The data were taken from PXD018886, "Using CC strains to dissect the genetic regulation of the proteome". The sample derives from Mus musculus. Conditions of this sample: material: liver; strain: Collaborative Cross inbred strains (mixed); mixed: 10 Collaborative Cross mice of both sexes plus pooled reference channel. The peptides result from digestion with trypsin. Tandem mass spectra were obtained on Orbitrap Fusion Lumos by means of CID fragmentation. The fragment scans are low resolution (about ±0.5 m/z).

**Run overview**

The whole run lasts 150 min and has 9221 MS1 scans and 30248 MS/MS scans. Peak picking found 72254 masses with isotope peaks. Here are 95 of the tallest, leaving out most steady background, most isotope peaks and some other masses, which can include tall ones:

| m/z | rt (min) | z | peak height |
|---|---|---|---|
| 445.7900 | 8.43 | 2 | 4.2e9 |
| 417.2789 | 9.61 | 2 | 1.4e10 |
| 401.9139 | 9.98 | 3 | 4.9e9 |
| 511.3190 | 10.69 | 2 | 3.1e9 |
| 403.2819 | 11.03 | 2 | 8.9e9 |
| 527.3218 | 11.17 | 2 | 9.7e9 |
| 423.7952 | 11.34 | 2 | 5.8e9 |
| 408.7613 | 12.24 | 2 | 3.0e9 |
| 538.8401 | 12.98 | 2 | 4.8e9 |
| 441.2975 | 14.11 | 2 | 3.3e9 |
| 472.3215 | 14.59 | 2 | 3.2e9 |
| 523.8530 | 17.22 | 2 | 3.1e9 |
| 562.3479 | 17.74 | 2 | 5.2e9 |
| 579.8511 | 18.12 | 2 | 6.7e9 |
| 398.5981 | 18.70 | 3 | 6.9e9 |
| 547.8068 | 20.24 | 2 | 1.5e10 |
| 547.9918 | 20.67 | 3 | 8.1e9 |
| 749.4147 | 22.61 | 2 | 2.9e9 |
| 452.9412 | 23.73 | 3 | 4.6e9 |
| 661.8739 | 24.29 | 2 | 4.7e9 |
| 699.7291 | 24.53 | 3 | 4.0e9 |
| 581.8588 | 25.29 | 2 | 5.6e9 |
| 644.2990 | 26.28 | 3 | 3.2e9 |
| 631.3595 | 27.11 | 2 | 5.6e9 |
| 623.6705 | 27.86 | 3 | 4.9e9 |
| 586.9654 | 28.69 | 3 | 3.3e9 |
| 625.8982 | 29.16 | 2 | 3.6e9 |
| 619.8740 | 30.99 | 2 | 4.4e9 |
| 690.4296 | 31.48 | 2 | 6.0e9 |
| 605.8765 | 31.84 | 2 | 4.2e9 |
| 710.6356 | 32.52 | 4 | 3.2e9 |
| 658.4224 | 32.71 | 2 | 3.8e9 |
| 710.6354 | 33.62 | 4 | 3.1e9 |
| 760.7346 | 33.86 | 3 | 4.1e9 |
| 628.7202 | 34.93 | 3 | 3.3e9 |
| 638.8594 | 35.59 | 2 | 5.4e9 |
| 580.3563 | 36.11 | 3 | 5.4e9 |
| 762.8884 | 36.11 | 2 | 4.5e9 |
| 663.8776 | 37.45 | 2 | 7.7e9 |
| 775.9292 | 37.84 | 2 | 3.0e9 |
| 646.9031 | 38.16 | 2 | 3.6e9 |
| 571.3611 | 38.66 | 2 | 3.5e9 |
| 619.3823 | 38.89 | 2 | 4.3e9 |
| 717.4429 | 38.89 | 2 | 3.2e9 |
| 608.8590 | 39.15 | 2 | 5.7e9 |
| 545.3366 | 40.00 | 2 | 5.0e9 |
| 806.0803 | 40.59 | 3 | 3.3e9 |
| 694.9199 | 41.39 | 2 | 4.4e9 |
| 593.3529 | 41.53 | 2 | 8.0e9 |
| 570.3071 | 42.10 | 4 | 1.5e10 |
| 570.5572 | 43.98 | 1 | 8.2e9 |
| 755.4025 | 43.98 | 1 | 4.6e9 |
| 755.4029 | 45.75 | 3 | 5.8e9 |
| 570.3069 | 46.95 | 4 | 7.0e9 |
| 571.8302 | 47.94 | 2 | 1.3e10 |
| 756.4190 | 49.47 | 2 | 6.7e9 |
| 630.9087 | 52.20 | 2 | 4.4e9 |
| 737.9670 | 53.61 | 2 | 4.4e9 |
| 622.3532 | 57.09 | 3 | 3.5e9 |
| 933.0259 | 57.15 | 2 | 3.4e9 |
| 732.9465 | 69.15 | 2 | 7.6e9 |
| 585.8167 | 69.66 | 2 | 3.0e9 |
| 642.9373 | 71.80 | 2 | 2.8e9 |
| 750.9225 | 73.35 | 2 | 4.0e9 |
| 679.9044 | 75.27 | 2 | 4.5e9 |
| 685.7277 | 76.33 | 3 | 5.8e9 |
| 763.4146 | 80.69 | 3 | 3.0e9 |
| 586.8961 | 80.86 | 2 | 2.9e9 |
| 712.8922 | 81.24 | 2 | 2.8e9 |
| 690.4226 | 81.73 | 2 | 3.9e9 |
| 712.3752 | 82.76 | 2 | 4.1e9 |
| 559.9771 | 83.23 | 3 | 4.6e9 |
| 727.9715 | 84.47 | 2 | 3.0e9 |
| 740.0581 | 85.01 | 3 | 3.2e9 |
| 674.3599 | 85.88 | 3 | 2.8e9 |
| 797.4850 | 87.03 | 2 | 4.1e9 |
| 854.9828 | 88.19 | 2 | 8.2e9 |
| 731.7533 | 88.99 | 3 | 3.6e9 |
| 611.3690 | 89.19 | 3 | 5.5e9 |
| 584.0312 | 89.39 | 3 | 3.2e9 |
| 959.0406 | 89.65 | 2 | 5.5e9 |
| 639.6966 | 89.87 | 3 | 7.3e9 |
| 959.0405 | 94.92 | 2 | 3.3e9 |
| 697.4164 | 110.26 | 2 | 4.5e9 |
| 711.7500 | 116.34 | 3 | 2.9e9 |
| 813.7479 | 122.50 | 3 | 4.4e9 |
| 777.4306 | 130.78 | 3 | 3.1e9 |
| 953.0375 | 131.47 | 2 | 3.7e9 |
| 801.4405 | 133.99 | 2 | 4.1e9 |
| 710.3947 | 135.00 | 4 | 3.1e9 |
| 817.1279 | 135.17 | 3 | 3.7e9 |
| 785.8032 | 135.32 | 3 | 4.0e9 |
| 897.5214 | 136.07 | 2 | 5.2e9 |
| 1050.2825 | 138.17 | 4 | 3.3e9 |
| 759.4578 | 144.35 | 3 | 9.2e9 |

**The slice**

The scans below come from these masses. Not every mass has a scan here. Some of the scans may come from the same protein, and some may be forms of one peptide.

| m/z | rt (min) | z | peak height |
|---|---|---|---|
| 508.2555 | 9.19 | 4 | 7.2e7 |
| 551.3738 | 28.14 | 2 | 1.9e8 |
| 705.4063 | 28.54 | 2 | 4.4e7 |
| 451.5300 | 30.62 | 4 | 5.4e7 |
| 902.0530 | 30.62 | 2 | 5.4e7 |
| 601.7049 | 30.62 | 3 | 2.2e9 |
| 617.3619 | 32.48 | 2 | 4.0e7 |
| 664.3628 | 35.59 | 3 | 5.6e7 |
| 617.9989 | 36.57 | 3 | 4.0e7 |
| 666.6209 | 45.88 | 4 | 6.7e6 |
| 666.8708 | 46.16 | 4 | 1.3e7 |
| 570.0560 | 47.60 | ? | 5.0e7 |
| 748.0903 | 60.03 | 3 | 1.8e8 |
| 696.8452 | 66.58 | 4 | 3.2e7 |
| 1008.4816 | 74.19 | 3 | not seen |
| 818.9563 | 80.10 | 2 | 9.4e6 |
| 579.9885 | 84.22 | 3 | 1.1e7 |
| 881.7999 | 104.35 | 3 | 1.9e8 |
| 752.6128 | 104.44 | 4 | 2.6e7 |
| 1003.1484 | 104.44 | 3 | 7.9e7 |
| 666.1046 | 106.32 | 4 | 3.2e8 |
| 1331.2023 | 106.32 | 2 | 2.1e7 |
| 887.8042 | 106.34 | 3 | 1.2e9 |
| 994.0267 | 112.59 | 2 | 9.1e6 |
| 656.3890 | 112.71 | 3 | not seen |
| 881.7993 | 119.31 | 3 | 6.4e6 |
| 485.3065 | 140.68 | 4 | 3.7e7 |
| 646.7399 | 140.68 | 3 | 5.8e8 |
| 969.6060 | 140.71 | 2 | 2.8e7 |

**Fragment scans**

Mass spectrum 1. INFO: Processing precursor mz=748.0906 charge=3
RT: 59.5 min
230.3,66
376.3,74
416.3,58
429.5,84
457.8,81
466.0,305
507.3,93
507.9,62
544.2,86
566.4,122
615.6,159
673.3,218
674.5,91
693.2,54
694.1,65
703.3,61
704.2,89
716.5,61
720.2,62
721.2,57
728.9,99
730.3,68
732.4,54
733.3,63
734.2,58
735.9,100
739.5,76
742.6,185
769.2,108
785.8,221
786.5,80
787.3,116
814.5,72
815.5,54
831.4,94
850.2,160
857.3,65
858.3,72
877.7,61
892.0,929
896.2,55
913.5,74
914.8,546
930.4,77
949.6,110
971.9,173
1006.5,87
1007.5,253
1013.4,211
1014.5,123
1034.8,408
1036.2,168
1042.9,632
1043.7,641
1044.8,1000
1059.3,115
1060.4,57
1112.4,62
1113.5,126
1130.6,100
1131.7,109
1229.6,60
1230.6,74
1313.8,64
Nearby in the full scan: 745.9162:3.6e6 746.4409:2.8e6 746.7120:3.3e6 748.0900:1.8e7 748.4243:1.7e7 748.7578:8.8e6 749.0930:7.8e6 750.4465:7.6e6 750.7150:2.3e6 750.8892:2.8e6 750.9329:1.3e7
What it could be:
1. [TMT6plex]-ANEELAGVVAEVQK[TMT6plex]NGR (99%)
What each peak is:
y15²⁺	914.8
b16²⁺	1034.8
y6²⁺	466.0
y13²⁺	785.8
b4	673.3
b8	1013.4
y16²⁺	971.9
y14²⁺	850.2
y9²⁺	615.6
y8-NH3	1113.5
b8 isotope	1014.5
y7	1059.3
b5-NH3	769.2
y8	1130.6
y12²⁺	728.9
y5	831.4
b8²⁺	507.3
b4 isotope	674.5
b15²⁺	1006.5
b3	544.2
b7²⁺	457.8
b5	786.5
y6	930.4
y6-NH3	913.5
y5-NH3	814.5
b6	857.3
y4	703.3
y9	1229.6
y5²⁺	416.3
y7 isotope	1060.4

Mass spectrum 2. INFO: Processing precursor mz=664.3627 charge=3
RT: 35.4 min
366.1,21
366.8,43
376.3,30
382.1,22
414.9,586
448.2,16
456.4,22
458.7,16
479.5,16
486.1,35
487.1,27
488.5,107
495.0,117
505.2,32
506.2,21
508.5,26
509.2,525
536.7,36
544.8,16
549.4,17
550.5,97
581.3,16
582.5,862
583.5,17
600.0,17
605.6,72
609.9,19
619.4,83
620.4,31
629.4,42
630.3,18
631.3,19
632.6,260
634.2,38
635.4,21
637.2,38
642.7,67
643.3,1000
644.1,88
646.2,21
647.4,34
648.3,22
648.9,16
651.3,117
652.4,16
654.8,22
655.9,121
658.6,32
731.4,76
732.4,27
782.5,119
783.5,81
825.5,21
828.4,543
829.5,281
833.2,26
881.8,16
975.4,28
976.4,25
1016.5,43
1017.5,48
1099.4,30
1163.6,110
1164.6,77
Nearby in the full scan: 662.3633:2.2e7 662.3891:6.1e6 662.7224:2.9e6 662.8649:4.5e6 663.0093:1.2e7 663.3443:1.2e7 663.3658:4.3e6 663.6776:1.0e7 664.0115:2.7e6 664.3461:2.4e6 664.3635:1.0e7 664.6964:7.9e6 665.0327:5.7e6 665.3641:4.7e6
What it could be:
1. [TMT6plex]-ILYYPHM[Oxidation]PPEEK[TMT6plex] (99%)
What each peak is:
b7²⁺	582.5
y5²⁺	414.9
y5	828.4
b6²⁺	509.2
y5 isotope	829.5
b4	782.5
b7	1163.6
y6²⁺	488.5
y11³⁺	550.5
b3	619.4
b7 isotope	1164.6
y4	731.4
b6	1016.5
y2	505.2
b3 isotope	620.4
y1	376.3
y6	975.4
y4 isotope	732.4
b2	456.4

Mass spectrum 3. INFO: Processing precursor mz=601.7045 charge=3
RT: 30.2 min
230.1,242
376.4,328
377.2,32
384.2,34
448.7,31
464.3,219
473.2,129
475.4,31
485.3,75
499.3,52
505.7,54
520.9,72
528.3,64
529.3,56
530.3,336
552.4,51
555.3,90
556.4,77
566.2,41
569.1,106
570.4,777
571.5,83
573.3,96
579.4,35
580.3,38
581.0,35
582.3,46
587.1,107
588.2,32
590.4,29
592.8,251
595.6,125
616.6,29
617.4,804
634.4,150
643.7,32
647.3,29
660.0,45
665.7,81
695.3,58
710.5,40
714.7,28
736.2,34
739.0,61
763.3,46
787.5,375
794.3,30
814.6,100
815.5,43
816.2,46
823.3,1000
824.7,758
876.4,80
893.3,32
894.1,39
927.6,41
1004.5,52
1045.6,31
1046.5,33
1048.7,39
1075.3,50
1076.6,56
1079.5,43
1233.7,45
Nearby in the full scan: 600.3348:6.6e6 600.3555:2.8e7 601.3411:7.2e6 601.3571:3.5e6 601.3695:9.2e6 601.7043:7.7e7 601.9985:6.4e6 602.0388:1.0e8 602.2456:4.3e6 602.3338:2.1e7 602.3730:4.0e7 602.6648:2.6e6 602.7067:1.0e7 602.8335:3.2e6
What it could be:
1. [TMT6plex]-PGTDYLK[TMT6plex]PPK[TMT6plex] (99%)
What each peak is:
b7²⁺	617.4
y3	570.4
y1	376.4
y4²⁺	464.3
y2	473.2
y3 isotope	571.5
b8²⁺	665.7
b6	876.4
b3	485.3
y5²⁺	520.9
y9²⁺	739.0
y3-H2O	552.4
b4-H2O	582.3
y7²⁺	660.0
b7	1233.7
y4	927.6
y8²⁺	710.5
b2	384.2
y1 isotope	377.2

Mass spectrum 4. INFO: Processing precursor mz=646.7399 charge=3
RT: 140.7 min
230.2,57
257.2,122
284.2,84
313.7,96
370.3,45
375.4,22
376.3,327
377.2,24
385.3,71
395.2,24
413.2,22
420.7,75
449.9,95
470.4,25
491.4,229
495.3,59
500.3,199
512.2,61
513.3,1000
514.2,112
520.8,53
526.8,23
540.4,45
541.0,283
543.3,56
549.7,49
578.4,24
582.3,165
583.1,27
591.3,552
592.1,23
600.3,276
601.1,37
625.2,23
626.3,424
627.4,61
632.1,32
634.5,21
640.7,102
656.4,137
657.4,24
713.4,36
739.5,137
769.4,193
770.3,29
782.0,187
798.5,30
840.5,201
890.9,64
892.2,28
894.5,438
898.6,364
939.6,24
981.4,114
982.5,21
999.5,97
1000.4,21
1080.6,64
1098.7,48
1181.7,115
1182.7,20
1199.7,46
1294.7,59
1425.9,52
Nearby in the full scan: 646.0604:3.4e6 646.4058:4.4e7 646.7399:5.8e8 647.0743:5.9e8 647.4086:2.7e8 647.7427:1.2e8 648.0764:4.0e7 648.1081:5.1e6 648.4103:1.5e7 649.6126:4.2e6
What it could be:
1. [TMT6plex]-IAELLETVTLIHK[TMT6plex] (99%)
What each peak is:
y2	513.3
b9-H2O²⁺	591.3
y3	626.3
b6	898.6
y1	376.3
b8-H2O²⁺	541.0
b9²⁺	600.3
b7-H2O²⁺	491.4
y5	840.5
b7²⁺	500.3
b5	769.4
b12²⁺	782.0
b4	656.4
y4	739.5
y2²⁺	257.2
b9-H2O	1181.7
b7-H2O	981.4
y2 isotope	514.2
prec-H2O³⁺	640.7
b7	999.5
y3²⁺	313.7
b6²⁺	449.9
y5²⁺	420.7
b8-H2O	1080.6
y3 isotope	627.4
y2-H2O	495.3
b10-H2O	1294.7
b3	543.3
y7²⁺	520.8
b11	1425.9
b8	1098.7
b9	1199.7
y4²⁺	370.3
b11²⁺	713.4
y12²⁺	798.5
b5 isotope	770.3
y6²⁺	470.4
b4 isotope	657.4
y1 isotope	377.2
y6	939.6
b7 isotope	1000.4
b7-H2O isotope	982.5
b9-H2O isotope	1182.7

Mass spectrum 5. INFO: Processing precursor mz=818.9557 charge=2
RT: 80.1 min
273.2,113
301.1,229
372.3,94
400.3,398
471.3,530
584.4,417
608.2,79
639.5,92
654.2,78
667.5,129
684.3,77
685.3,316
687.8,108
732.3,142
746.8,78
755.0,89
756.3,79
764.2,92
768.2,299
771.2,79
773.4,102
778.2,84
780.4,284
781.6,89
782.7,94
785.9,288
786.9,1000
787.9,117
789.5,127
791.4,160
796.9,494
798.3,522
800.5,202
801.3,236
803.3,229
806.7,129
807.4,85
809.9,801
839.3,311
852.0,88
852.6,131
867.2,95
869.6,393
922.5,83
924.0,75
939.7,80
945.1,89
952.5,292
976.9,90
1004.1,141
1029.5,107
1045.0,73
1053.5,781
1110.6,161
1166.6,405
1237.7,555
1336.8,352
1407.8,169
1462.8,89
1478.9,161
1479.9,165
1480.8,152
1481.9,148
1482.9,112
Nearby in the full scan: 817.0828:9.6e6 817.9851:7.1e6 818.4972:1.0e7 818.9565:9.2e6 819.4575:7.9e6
What it could be:
1. [TMT6plex]-AVALTLAC[Carbamidomethyl]FGTQR (99%)
What each peak is:
prec-H2O²⁺	809.9
y9	1053.5
y11	1237.7
b3	471.3
b4	584.4
y10	1166.6
b2	400.3
b7	869.6
y12	1336.8
b5	685.3
y7	839.3
y6	768.2
y8	952.5
b6-H2O	780.4
b1	301.1
b5-H2O	667.5
a1	273.2
b8	1029.5
a2	372.3
b6-H2O isotope	781.6
b12	1462.8
y5	608.2

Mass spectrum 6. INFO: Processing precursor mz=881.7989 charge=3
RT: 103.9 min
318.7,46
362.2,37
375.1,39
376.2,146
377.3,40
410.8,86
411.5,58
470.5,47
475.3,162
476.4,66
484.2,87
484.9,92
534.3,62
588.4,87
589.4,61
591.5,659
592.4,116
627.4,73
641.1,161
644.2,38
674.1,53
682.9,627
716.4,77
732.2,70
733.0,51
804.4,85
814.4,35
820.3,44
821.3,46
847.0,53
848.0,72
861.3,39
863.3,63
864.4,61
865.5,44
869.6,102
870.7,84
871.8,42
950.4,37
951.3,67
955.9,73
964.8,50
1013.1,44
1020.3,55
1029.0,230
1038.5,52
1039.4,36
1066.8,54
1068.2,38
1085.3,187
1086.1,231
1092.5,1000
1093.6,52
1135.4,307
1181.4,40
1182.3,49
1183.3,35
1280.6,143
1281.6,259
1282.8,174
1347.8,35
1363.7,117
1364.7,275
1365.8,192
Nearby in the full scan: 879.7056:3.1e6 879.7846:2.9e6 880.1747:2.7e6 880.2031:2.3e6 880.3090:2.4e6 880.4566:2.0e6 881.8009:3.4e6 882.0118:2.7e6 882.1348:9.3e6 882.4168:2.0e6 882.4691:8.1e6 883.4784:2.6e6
What it could be:
1. [TMT6plex]-D[Dehydrated]HGDLAFVDVPNDSSFQIVK[TMT6plex] (45%)
2. [TMT6plex]-DHGD[Dehydrated]LAFVDVPNDSSFQIVK[TMT6plex] (45%)
What each peak is (top candidate):
b9²⁺	591.5
b18²⁺	1085.3
y2	475.3
b10²⁺	641.1
y1	376.2
b10	1280.6
y10	1363.7
y3	588.4
b7²⁺	484.2
b6²⁺	410.8
b13²⁺	804.4
y4	716.4
y2 isotope	476.4
a8	1038.5
b4²⁺	318.7
b6	820.3
b9	1181.4
y1 isotope	377.3
b5²⁺	375.1

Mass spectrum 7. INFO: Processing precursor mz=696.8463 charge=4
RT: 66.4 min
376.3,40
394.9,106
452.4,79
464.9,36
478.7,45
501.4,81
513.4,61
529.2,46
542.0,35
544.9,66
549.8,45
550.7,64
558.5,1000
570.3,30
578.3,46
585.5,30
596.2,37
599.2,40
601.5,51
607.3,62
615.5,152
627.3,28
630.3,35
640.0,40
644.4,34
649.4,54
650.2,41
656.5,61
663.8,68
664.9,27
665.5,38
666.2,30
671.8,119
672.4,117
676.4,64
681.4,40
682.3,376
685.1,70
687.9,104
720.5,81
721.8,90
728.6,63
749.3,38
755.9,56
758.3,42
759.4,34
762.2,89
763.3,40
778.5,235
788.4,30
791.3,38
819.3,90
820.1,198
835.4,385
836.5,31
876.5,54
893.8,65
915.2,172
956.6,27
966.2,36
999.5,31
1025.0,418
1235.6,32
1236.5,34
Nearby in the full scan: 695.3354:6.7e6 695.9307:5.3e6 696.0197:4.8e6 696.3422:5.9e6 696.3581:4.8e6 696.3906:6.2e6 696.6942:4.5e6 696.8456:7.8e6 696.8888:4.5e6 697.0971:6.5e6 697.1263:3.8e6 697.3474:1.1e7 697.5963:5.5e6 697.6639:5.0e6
What it could be:
1. [TMT6plex]-VGDGNFHC[Carbamidomethyl]ILLVDPDDAEEQRR (99%)
What each peak is:
b4 or y9²⁺	558.5
y14²⁺ or b13²⁺	835.4
y15²⁺	915.2
b9²⁺	615.5
b10²⁺	671.8
b5	672.4
y6²⁺	394.9
y12²⁺	721.8
y19³⁺	762.2
b3	501.4
b11²⁺	728.6
y11²⁺	665.5
y6	788.4
b7	956.6

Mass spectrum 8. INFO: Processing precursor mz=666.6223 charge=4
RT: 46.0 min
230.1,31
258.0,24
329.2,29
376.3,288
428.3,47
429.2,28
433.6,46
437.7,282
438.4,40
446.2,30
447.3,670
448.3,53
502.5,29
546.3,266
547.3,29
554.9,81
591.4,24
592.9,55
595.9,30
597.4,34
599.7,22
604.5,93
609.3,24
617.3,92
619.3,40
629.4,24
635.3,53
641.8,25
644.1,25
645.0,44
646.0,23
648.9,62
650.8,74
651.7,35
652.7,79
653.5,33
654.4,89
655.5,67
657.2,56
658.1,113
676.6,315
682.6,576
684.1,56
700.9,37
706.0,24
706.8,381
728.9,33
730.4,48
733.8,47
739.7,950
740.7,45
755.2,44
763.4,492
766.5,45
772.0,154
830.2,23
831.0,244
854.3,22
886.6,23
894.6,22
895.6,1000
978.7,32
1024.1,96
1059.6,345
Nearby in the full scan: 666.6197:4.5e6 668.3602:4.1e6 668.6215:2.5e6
What it could be:
1. [TMT6plex]-HLVSAELEVRPAEEPC[Carbamidomethyl]AVAK[TMT6plex] (99%)
What each peak is:
b14²⁺	895.6
b18³⁺	739.7
y2	447.3
b10²⁺	682.6
b19³⁺	763.4
b17³⁺	706.8
b17²⁺	1059.6
y1	376.3
y6²⁺	437.7
y3	546.3
b13²⁺	831.0
b16²⁺	1024.1
b9²⁺	604.5
y4	617.3
b8²⁺	554.9
y10²⁺	650.8
y2 isotope	448.3
y3 isotope	547.3

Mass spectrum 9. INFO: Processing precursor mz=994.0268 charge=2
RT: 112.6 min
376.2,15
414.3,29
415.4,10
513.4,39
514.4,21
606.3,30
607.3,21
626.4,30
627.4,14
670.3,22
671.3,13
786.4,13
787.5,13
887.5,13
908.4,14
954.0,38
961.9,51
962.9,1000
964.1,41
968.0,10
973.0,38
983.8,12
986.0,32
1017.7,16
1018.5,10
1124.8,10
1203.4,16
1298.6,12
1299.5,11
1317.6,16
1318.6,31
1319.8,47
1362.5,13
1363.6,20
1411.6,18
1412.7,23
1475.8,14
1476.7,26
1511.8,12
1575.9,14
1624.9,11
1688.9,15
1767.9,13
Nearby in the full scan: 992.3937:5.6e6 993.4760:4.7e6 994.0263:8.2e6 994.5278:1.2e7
What it could be:
1. [TMT6plex]-ALVIC[Carbamidomethyl]TEWDM[Oxidation]FK[TMT6plex] (75%)
What each peak is:
b3	513.4
prec-NH3²⁺	986.0
b4	626.4
b2	414.3
y3	670.3
b9	1317.6
y1	376.2
b4 isotope	627.4
b5	786.4
b6	887.5
b2 isotope	415.4

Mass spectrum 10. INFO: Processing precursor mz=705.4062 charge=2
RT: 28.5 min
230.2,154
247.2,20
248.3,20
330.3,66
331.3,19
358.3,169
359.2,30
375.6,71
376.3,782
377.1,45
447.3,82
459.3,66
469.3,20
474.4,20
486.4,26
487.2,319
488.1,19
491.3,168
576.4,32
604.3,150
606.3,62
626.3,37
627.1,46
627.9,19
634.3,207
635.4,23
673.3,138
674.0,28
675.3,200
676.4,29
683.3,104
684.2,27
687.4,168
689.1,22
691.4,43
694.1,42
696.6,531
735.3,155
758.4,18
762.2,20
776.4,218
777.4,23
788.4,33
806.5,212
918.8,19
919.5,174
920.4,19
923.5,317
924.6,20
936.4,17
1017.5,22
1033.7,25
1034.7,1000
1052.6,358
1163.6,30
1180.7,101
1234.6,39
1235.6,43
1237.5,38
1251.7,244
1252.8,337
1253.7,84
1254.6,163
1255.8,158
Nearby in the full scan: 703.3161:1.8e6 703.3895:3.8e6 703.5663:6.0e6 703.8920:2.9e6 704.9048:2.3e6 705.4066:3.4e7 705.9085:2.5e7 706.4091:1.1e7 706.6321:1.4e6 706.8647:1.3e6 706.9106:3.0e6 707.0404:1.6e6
What it could be:
1. [TMT6plex]-QEFTAIDK[TMT6plex] (99%)
What each peak is:
b7	1034.7
y1	376.3
prec-H2O²⁺	696.6
y7	1052.6
b2	487.2
y6	923.5
y5	776.4
b5	806.5
b3	634.3
y4	675.3
b6	919.5
b1 or y1-H2O	358.3
y2	491.3
b4	735.3
y3	604.3
a1	330.3
a2	459.3
a3	606.3
y1 isotope	377.1
b5-H2O	788.4
y4 isotope	676.4
y5 isotope	777.4
b3 isotope	635.4
b7-NH3	1017.5
y6 isotope	924.6
b2-H2O	469.3
b6 isotope	920.4
b2 isotope	488.1

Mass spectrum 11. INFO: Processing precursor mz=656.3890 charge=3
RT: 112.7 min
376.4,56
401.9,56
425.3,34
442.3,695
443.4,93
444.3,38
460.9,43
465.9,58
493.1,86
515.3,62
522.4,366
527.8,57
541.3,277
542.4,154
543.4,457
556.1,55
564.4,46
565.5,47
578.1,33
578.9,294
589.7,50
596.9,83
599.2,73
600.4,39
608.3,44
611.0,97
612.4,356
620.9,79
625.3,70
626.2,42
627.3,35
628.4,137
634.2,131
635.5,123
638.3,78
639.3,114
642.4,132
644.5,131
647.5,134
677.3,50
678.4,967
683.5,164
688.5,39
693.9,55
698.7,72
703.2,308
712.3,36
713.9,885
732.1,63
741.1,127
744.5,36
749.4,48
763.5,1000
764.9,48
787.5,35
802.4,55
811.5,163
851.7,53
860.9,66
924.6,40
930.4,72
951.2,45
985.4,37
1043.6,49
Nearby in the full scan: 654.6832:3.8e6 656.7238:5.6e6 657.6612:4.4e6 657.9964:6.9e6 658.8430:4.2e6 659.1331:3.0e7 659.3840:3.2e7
What it could be:
1. [TMT6plex]-AVDSTVQILQAAVPVAR (99%)
What each peak is:
b13²⁺	763.5
b11²⁺	678.4
b12²⁺	713.9
y4	442.3
b8²⁺	522.4
y6	612.4
b9²⁺	578.9
y5	541.3
y7 or y13²⁺	683.5
y8	811.5
b10-H2O²⁺	634.2
y4 isotope	443.4
b3	515.3
b6	802.4
b8	1043.6
y9	924.6
y4-NH3	425.3

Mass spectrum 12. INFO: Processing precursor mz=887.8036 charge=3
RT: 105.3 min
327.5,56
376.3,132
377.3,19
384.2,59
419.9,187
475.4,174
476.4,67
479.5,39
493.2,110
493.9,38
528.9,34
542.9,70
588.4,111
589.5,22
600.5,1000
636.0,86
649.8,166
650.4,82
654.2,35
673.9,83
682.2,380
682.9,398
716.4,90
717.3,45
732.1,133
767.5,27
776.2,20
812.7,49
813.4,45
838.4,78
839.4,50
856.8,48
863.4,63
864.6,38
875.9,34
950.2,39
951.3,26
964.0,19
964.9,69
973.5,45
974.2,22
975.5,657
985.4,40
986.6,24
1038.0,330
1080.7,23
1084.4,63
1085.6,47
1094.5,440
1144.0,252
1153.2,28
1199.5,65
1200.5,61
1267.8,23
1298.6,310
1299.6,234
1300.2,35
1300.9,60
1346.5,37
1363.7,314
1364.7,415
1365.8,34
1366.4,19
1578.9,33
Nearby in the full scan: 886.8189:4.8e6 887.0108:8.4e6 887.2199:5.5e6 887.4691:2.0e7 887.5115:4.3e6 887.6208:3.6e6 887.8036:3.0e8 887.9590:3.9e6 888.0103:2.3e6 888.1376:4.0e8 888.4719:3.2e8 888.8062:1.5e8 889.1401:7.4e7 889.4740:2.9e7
What it could be:
1. [TMT6plex]-DHGDLAFVDVPNDSSFQIVK[TMT6plex] (99%)
What each peak is:
b9²⁺	600.5
b18²⁺	1094.5
y10²⁺	682.2
b17²⁺	1038.0
y10	1363.7
b10	1298.6
b19²⁺	1144.0
b10 isotope	1299.6
b6²⁺	419.9
y2	475.4
b10²⁺	649.8
y11²⁺	732.1
y1	376.3
y3	588.4
b7²⁺	493.2
y4	716.4
b6	838.4
b8²⁺	542.9
y2 isotope	476.4
b9	1199.5
y5	863.4
b8	1084.4
b9 isotope	1200.5
b5²⁺	384.2
b6 isotope	839.4
b8 isotope	1085.6
y4 isotope	717.3
b16²⁺	973.5
b7	985.4
y5 isotope	864.6
b4	654.2
b5	767.5
b7 isotope	986.6
y3 isotope	589.5
y1 isotope	377.3

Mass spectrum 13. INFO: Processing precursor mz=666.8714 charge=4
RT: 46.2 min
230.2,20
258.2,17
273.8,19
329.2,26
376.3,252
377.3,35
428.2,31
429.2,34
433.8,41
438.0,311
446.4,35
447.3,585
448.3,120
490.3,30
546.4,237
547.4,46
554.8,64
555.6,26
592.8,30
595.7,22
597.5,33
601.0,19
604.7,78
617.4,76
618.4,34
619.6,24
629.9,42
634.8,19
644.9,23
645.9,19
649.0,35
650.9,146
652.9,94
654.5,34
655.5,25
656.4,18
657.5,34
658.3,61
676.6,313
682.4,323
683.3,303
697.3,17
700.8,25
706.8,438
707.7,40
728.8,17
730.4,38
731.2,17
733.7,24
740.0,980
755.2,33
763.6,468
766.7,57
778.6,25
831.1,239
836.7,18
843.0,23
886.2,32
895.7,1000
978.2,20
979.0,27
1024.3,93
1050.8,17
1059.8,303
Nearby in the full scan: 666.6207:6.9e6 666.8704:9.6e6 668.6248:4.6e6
What it could be:
1. [TMT6plex]-HLVSAELEVRPAEEPC[Carbamidomethyl]AVAK[TMT6plex] with an M+1 precursor (99%)
What each peak is:
b14²⁺	895.7
b18³⁺	740.0
y2	447.3
b19³⁺	763.6
b17³⁺	706.8
b10²⁺	682.4
y6²⁺	438.0
b17²⁺	1059.8
y1	376.3
b13²⁺	831.1
y3	546.4
y10²⁺	650.9
y2 isotope	448.3
b16²⁺	1024.3
y4	617.4
y3 isotope	547.4
b6²⁺	433.8
y1 isotope	377.3
y4 isotope	618.4
b7²⁺	490.3
y12²⁺	778.6
y13²⁺	843.0

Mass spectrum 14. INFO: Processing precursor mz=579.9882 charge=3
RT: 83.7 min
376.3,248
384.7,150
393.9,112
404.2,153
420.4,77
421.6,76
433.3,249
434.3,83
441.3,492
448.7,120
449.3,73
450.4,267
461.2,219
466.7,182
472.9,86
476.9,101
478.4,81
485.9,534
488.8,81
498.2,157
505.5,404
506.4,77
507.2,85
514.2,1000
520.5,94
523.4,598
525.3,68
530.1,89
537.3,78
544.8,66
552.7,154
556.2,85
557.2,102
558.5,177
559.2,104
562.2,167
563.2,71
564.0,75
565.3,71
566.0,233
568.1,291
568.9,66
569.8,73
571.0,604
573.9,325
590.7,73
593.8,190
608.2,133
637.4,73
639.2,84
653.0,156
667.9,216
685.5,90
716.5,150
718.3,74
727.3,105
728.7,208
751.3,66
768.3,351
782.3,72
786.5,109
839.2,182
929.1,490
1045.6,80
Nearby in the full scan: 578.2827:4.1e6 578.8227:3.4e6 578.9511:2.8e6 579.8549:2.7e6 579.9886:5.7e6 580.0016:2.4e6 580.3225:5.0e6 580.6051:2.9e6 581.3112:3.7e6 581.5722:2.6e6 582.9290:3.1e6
Against scan 5, this peptide measures about 101.05 Da heavier. Shared peaks include scan 5's y5, y6 and y7. Shifted by that mass: that scan's b4 to 685.5 (b5 here), b5 to 786.5 (b6 here).
What it could be:
1. [TMT6plex]-TAVALTLAC[Carbamidomethyl]FGTQR (99%)
What each peak is:
b8²⁺	485.9
b7-H2O²⁺	441.3
y6	768.3
prec-H2O³⁺	573.9
b7²⁺	450.4
b9²⁺	566.0
y4	461.2
b11²⁺	667.9
y7	839.2
y3	404.2
y5	608.2
b6	786.5
y8²⁺ or b8-H2O²⁺	476.9
b5	685.5
y7²⁺	420.4
b12²⁺	718.3
b13²⁺	782.3
y6-NH3	751.3

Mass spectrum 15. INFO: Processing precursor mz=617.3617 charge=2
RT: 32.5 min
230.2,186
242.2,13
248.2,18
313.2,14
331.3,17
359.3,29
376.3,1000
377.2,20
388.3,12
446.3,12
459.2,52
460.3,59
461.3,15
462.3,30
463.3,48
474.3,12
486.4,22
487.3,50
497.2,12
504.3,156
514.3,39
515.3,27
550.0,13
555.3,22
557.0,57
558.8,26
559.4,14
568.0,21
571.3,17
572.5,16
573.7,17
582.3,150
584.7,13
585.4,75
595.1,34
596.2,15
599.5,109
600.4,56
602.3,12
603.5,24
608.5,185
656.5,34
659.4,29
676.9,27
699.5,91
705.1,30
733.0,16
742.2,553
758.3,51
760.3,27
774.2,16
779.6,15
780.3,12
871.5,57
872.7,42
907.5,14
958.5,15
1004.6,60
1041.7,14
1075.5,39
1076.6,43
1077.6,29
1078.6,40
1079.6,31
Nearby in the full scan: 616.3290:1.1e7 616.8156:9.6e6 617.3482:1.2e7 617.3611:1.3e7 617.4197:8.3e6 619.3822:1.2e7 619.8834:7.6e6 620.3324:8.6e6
What it could be:
1. [TMT6plex]-PFGQVISTR (90%)
What each peak is:
prec-H2O²⁺	608.5
b6	871.5
y4-NH3	459.2
b5	758.3
b4	659.4
y7	760.3

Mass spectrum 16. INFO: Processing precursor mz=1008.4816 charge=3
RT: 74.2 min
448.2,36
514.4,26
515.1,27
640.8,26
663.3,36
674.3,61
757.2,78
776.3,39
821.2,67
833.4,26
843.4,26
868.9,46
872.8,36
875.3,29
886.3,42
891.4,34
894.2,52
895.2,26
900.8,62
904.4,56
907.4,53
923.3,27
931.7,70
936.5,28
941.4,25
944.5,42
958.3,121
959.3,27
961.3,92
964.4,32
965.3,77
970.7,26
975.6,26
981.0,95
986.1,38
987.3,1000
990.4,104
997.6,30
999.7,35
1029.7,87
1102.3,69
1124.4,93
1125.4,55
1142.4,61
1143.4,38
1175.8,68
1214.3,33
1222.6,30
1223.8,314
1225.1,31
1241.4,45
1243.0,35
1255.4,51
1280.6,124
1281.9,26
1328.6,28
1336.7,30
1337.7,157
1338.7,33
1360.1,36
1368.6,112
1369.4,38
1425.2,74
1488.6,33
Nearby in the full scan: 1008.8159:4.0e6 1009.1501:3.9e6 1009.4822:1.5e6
What it could be:
1. [TMT6plex]-IC[Carbamidomethyl]C[Carbamidomethyl]IGAGYVGGPTC[Carbamidomethyl]SVIAHM[Oxidation]C[Carbamidomethyl]PEIR (99%)
What each peak is:
b9	1223.8
b11	1337.7
b10	1280.6
y7	958.3
b23²⁺	1368.6
b8 or y21²⁺	1124.4
b7	961.3
y8	1029.7
b24²⁺	1425.2
y16²⁺	900.8
y9	1142.4
y5	674.3
b6	904.4
y10	1241.4
b4	776.3
y9 isotope	1143.4
b3	663.3
y12	1488.6
b11 isotope	1338.7
y11	1328.6
y7 isotope	959.3
b5	833.4
y4	514.4

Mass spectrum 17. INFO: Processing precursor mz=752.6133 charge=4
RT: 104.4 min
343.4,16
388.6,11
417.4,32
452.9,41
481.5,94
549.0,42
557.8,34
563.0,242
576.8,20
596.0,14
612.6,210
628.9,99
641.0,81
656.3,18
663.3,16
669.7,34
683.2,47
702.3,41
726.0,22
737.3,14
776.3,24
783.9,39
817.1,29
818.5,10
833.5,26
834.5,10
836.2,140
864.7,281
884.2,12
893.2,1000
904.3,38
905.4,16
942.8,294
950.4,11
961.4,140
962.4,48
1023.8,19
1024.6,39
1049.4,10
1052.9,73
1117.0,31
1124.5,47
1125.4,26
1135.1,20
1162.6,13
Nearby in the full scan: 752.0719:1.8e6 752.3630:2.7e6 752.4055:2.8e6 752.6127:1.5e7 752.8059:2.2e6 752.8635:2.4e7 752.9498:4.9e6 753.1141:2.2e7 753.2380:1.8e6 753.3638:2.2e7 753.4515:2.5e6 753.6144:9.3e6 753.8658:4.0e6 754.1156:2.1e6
Against scan 16, this peptide measures about 16.00 Da lighter. Shared peaks include that scan's b4, b5, b6 and b7. Moved by the same mass, divided by the ion's charge: scan 16's y16²⁺ to 893.2.
What it could be:
1. [TMT6plex]-IC[Carbamidomethyl]C[Carbamidomethyl]IGAGYVGGPTC[Carbamidomethyl]SVIAHMC[Carbamidomethyl]PEIR (99%)
What each peak is:
y16²⁺	893.2
y17²⁺	942.8
y15²⁺	864.7
b8²⁺	563.0
b9²⁺	612.6
b7	961.4
y14²⁺	836.2
y17³⁺	628.9
b7²⁺	481.5
b10²⁺	641.0
b7 isotope	962.4
b8	1124.5
y18³⁺	683.2
b6	904.3
y14³⁺	557.8
b8 isotope	1125.4
b5	833.5
b4	776.3
y15³⁺	576.8
b6 isotope	905.4
b5 isotope	834.5

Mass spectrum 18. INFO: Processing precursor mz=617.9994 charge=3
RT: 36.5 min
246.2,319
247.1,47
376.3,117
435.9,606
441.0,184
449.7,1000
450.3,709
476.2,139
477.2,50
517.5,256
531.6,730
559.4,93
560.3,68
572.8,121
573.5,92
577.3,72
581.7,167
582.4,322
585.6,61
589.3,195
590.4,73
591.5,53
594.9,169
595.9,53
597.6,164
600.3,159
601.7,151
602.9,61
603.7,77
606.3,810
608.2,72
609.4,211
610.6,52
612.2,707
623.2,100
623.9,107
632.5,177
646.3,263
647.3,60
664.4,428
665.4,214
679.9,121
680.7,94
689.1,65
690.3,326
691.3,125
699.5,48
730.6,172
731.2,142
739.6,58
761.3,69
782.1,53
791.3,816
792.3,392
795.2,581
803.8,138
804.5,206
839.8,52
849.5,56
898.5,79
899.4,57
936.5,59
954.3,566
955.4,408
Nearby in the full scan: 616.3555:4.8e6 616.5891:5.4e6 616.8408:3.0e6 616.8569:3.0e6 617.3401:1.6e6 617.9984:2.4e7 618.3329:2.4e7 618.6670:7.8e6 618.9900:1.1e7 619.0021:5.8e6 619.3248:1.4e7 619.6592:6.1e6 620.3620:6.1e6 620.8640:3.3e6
What it could be:
1. [TMT6plex]-FLSSPHYTTLTEAR (99%)
What each peak is:
b6²⁺	449.7
y7	791.3
b7²⁺	531.6
prec-H2O³⁺	612.2
y8	954.3
b4	664.4
y8 isotope	955.4
y7 isotope	792.3
y6	690.3
y2	246.2
b4-H2O	646.3
b4 isotope	665.4
y5	589.3
b9²⁺	632.5
b11-H2O²⁺	730.6
y10²⁺	594.9
b8²⁺	581.7
y4	476.2
b12²⁺	803.8
y6 isotope	691.3
b10-H2O²⁺	679.9
b8-H2O²⁺	572.8
b9-H2O²⁺	623.2
b6	898.5
y5 isotope	590.4
b3	577.3
b5	761.3
b10²⁺	689.1
b4-H2O isotope	647.3
b11²⁺	739.6
b6 isotope	899.4
y4 isotope	477.2

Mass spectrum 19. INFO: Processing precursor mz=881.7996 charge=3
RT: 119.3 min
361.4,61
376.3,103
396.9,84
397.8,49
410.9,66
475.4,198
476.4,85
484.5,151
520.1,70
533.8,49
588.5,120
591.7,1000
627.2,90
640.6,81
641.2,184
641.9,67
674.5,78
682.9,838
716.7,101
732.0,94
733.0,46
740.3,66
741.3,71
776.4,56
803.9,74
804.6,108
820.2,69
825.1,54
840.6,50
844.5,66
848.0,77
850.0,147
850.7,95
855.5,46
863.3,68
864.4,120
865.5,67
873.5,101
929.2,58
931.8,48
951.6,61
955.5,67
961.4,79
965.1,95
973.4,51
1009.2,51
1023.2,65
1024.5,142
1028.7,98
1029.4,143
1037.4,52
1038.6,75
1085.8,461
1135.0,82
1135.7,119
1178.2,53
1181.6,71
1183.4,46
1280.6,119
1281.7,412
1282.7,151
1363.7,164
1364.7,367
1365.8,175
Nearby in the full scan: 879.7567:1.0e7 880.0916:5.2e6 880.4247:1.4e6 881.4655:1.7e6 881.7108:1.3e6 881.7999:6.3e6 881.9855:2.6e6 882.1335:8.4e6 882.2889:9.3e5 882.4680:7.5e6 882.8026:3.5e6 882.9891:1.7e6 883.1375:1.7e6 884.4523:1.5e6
What it could be:
1. [TMT6plex]-D[Dehydrated]HGDLAFVDVPNDSSFQIVK[TMT6plex] (40%)
2. [TMT6plex]-DHGD[Dehydrated]LAFVDVPNDSSFQIVK[TMT6plex] (40%)
What each peak is (top candidate):
b9²⁺	591.7
y10²⁺	682.9
y2	475.4
b10²⁺	641.2
y10	1363.7
b7²⁺	484.5
y3	588.5
y8-NH3	1135.7
b10	1280.6
y1	376.3
y4	716.7
b17²⁺	1028.7
y11²⁺	732.0
y2 isotope	476.4
b19²⁺	1135.0
a8	1038.6
b13²⁺	803.9
b9	1181.6
b16-H2O²⁺	955.5
b6²⁺	410.9
b8²⁺	533.8

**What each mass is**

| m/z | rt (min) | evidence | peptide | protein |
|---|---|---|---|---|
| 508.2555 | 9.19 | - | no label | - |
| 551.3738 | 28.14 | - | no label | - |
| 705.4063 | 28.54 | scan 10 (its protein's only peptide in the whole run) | [TMT6plex]-QEFTAIDK[TMT6plex] | Adap2 (rests on one peptide) |
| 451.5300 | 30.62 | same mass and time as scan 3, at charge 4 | [TMT6plex]-PGTDYLK[TMT6plex]PPK[TMT6plex] | Arg1 |
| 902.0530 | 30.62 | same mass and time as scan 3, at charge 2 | [TMT6plex]-PGTDYLK[TMT6plex]PPK[TMT6plex] | Arg1 |
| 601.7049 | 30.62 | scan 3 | [TMT6plex]-PGTDYLK[TMT6plex]PPK[TMT6plex] | Arg1 |
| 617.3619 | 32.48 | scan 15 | [TMT6plex]-PFGQVISTR | Rbms1 (or a close relative) |
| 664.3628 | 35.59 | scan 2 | [TMT6plex]-ILYYPHM[Oxidation]PPEEK[TMT6plex] | Gsta3 |
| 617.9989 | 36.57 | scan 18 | [TMT6plex]-FLSSPHYTTLTEAR | Man2a1 |
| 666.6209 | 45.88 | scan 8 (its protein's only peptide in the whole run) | [TMT6plex]-HLVSAELEVRPAEEPC[Carbamidomethyl]AVAK[TMT6plex] | Gfm2 (rests on one peptide) |
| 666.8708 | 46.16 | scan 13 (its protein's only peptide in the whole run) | [TMT6plex]-HLVSAELEVRPAEEPC[Carbamidomethyl]AVAK[TMT6plex] with an M+1 precursor | Gfm2 (rests on one peptide) |
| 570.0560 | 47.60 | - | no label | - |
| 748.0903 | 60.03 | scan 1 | [TMT6plex]-ANEELAGVVAEVQK[TMT6plex]NGR | Arg1 |
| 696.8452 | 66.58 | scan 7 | [TMT6plex]-VGDGNFHC[Carbamidomethyl]ILLVDPDDAEEQRR | Ldhd |
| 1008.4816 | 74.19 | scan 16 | [TMT6plex]-IC[Carbamidomethyl]C[Carbamidomethyl]IGAGYVGGPTC[Carbamidomethyl]SVIAHM[Oxidation]C[Carbamidomethyl]PEIR | Ugdh |
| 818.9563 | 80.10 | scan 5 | [TMT6plex]-AVALTLAC[Carbamidomethyl]FGTQR | Arg1 |
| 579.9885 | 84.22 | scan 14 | [TMT6plex]-TAVALTLAC[Carbamidomethyl]FGTQR | Arg1 |
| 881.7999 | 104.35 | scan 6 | [TMT6plex]-D[Dehydrated]HGDLAFVDVPNDSSFQIVK[TMT6plex] (site uncertain) | Arg1 |
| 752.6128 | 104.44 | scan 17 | [TMT6plex]-IC[Carbamidomethyl]C[Carbamidomethyl]IGAGYVGGPTC[Carbamidomethyl]SVIAHMC[Carbamidomethyl]PEIR | Ugdh |
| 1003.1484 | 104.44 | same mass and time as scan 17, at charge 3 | [TMT6plex]-IC[Carbamidomethyl]C[Carbamidomethyl]IGAGYVGGPTC[Carbamidomethyl]SVIAHMC[Carbamidomethyl]PEIR | Ugdh |
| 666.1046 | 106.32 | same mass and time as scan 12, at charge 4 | [TMT6plex]-DHGDLAFVDVPNDSSFQIVK[TMT6plex] | Arg1 |
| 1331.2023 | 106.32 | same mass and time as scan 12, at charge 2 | [TMT6plex]-DHGDLAFVDVPNDSSFQIVK[TMT6plex] | Arg1 |
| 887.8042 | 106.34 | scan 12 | [TMT6plex]-DHGDLAFVDVPNDSSFQIVK[TMT6plex] | Arg1 |
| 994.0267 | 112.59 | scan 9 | [TMT6plex]-ALVIC[Carbamidomethyl]TEWDM[Oxidation]FK[TMT6plex] (uncertain) | Ugdh, if the peptide is right |
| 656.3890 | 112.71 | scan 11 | [TMT6plex]-AVDSTVQILQAAVPVAR | Ldhd |
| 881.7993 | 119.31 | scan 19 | [TMT6plex]-D[Dehydrated]HGDLAFVDVPNDSSFQIVK[TMT6plex] (site uncertain) | Arg1 |
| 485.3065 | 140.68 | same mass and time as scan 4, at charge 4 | [TMT6plex]-IAELLETVTLIHK[TMT6plex] | Usp10 |
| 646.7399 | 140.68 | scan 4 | [TMT6plex]-IAELLETVTLIHK[TMT6plex] | Usp10 |
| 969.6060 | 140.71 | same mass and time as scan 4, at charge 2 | [TMT6plex]-IAELLETVTLIHK[TMT6plex] | Usp10 |

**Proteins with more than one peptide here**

- Scans 1, 3, 5, 6, 12, 14 and 19: 5 peptides of Arginase-1 (Arg1, Q61176). These scans cover residues 49-68, 76-92, 295-308 and 314-323 of its 323 residues.
- Scans 7 and 11: 2 peptides of Probable D-lactate dehydrogenase, mitochondrial (Ldhd, Q7TNG8). These scans cover residues 259-275 and 399-420 of its 484 residues.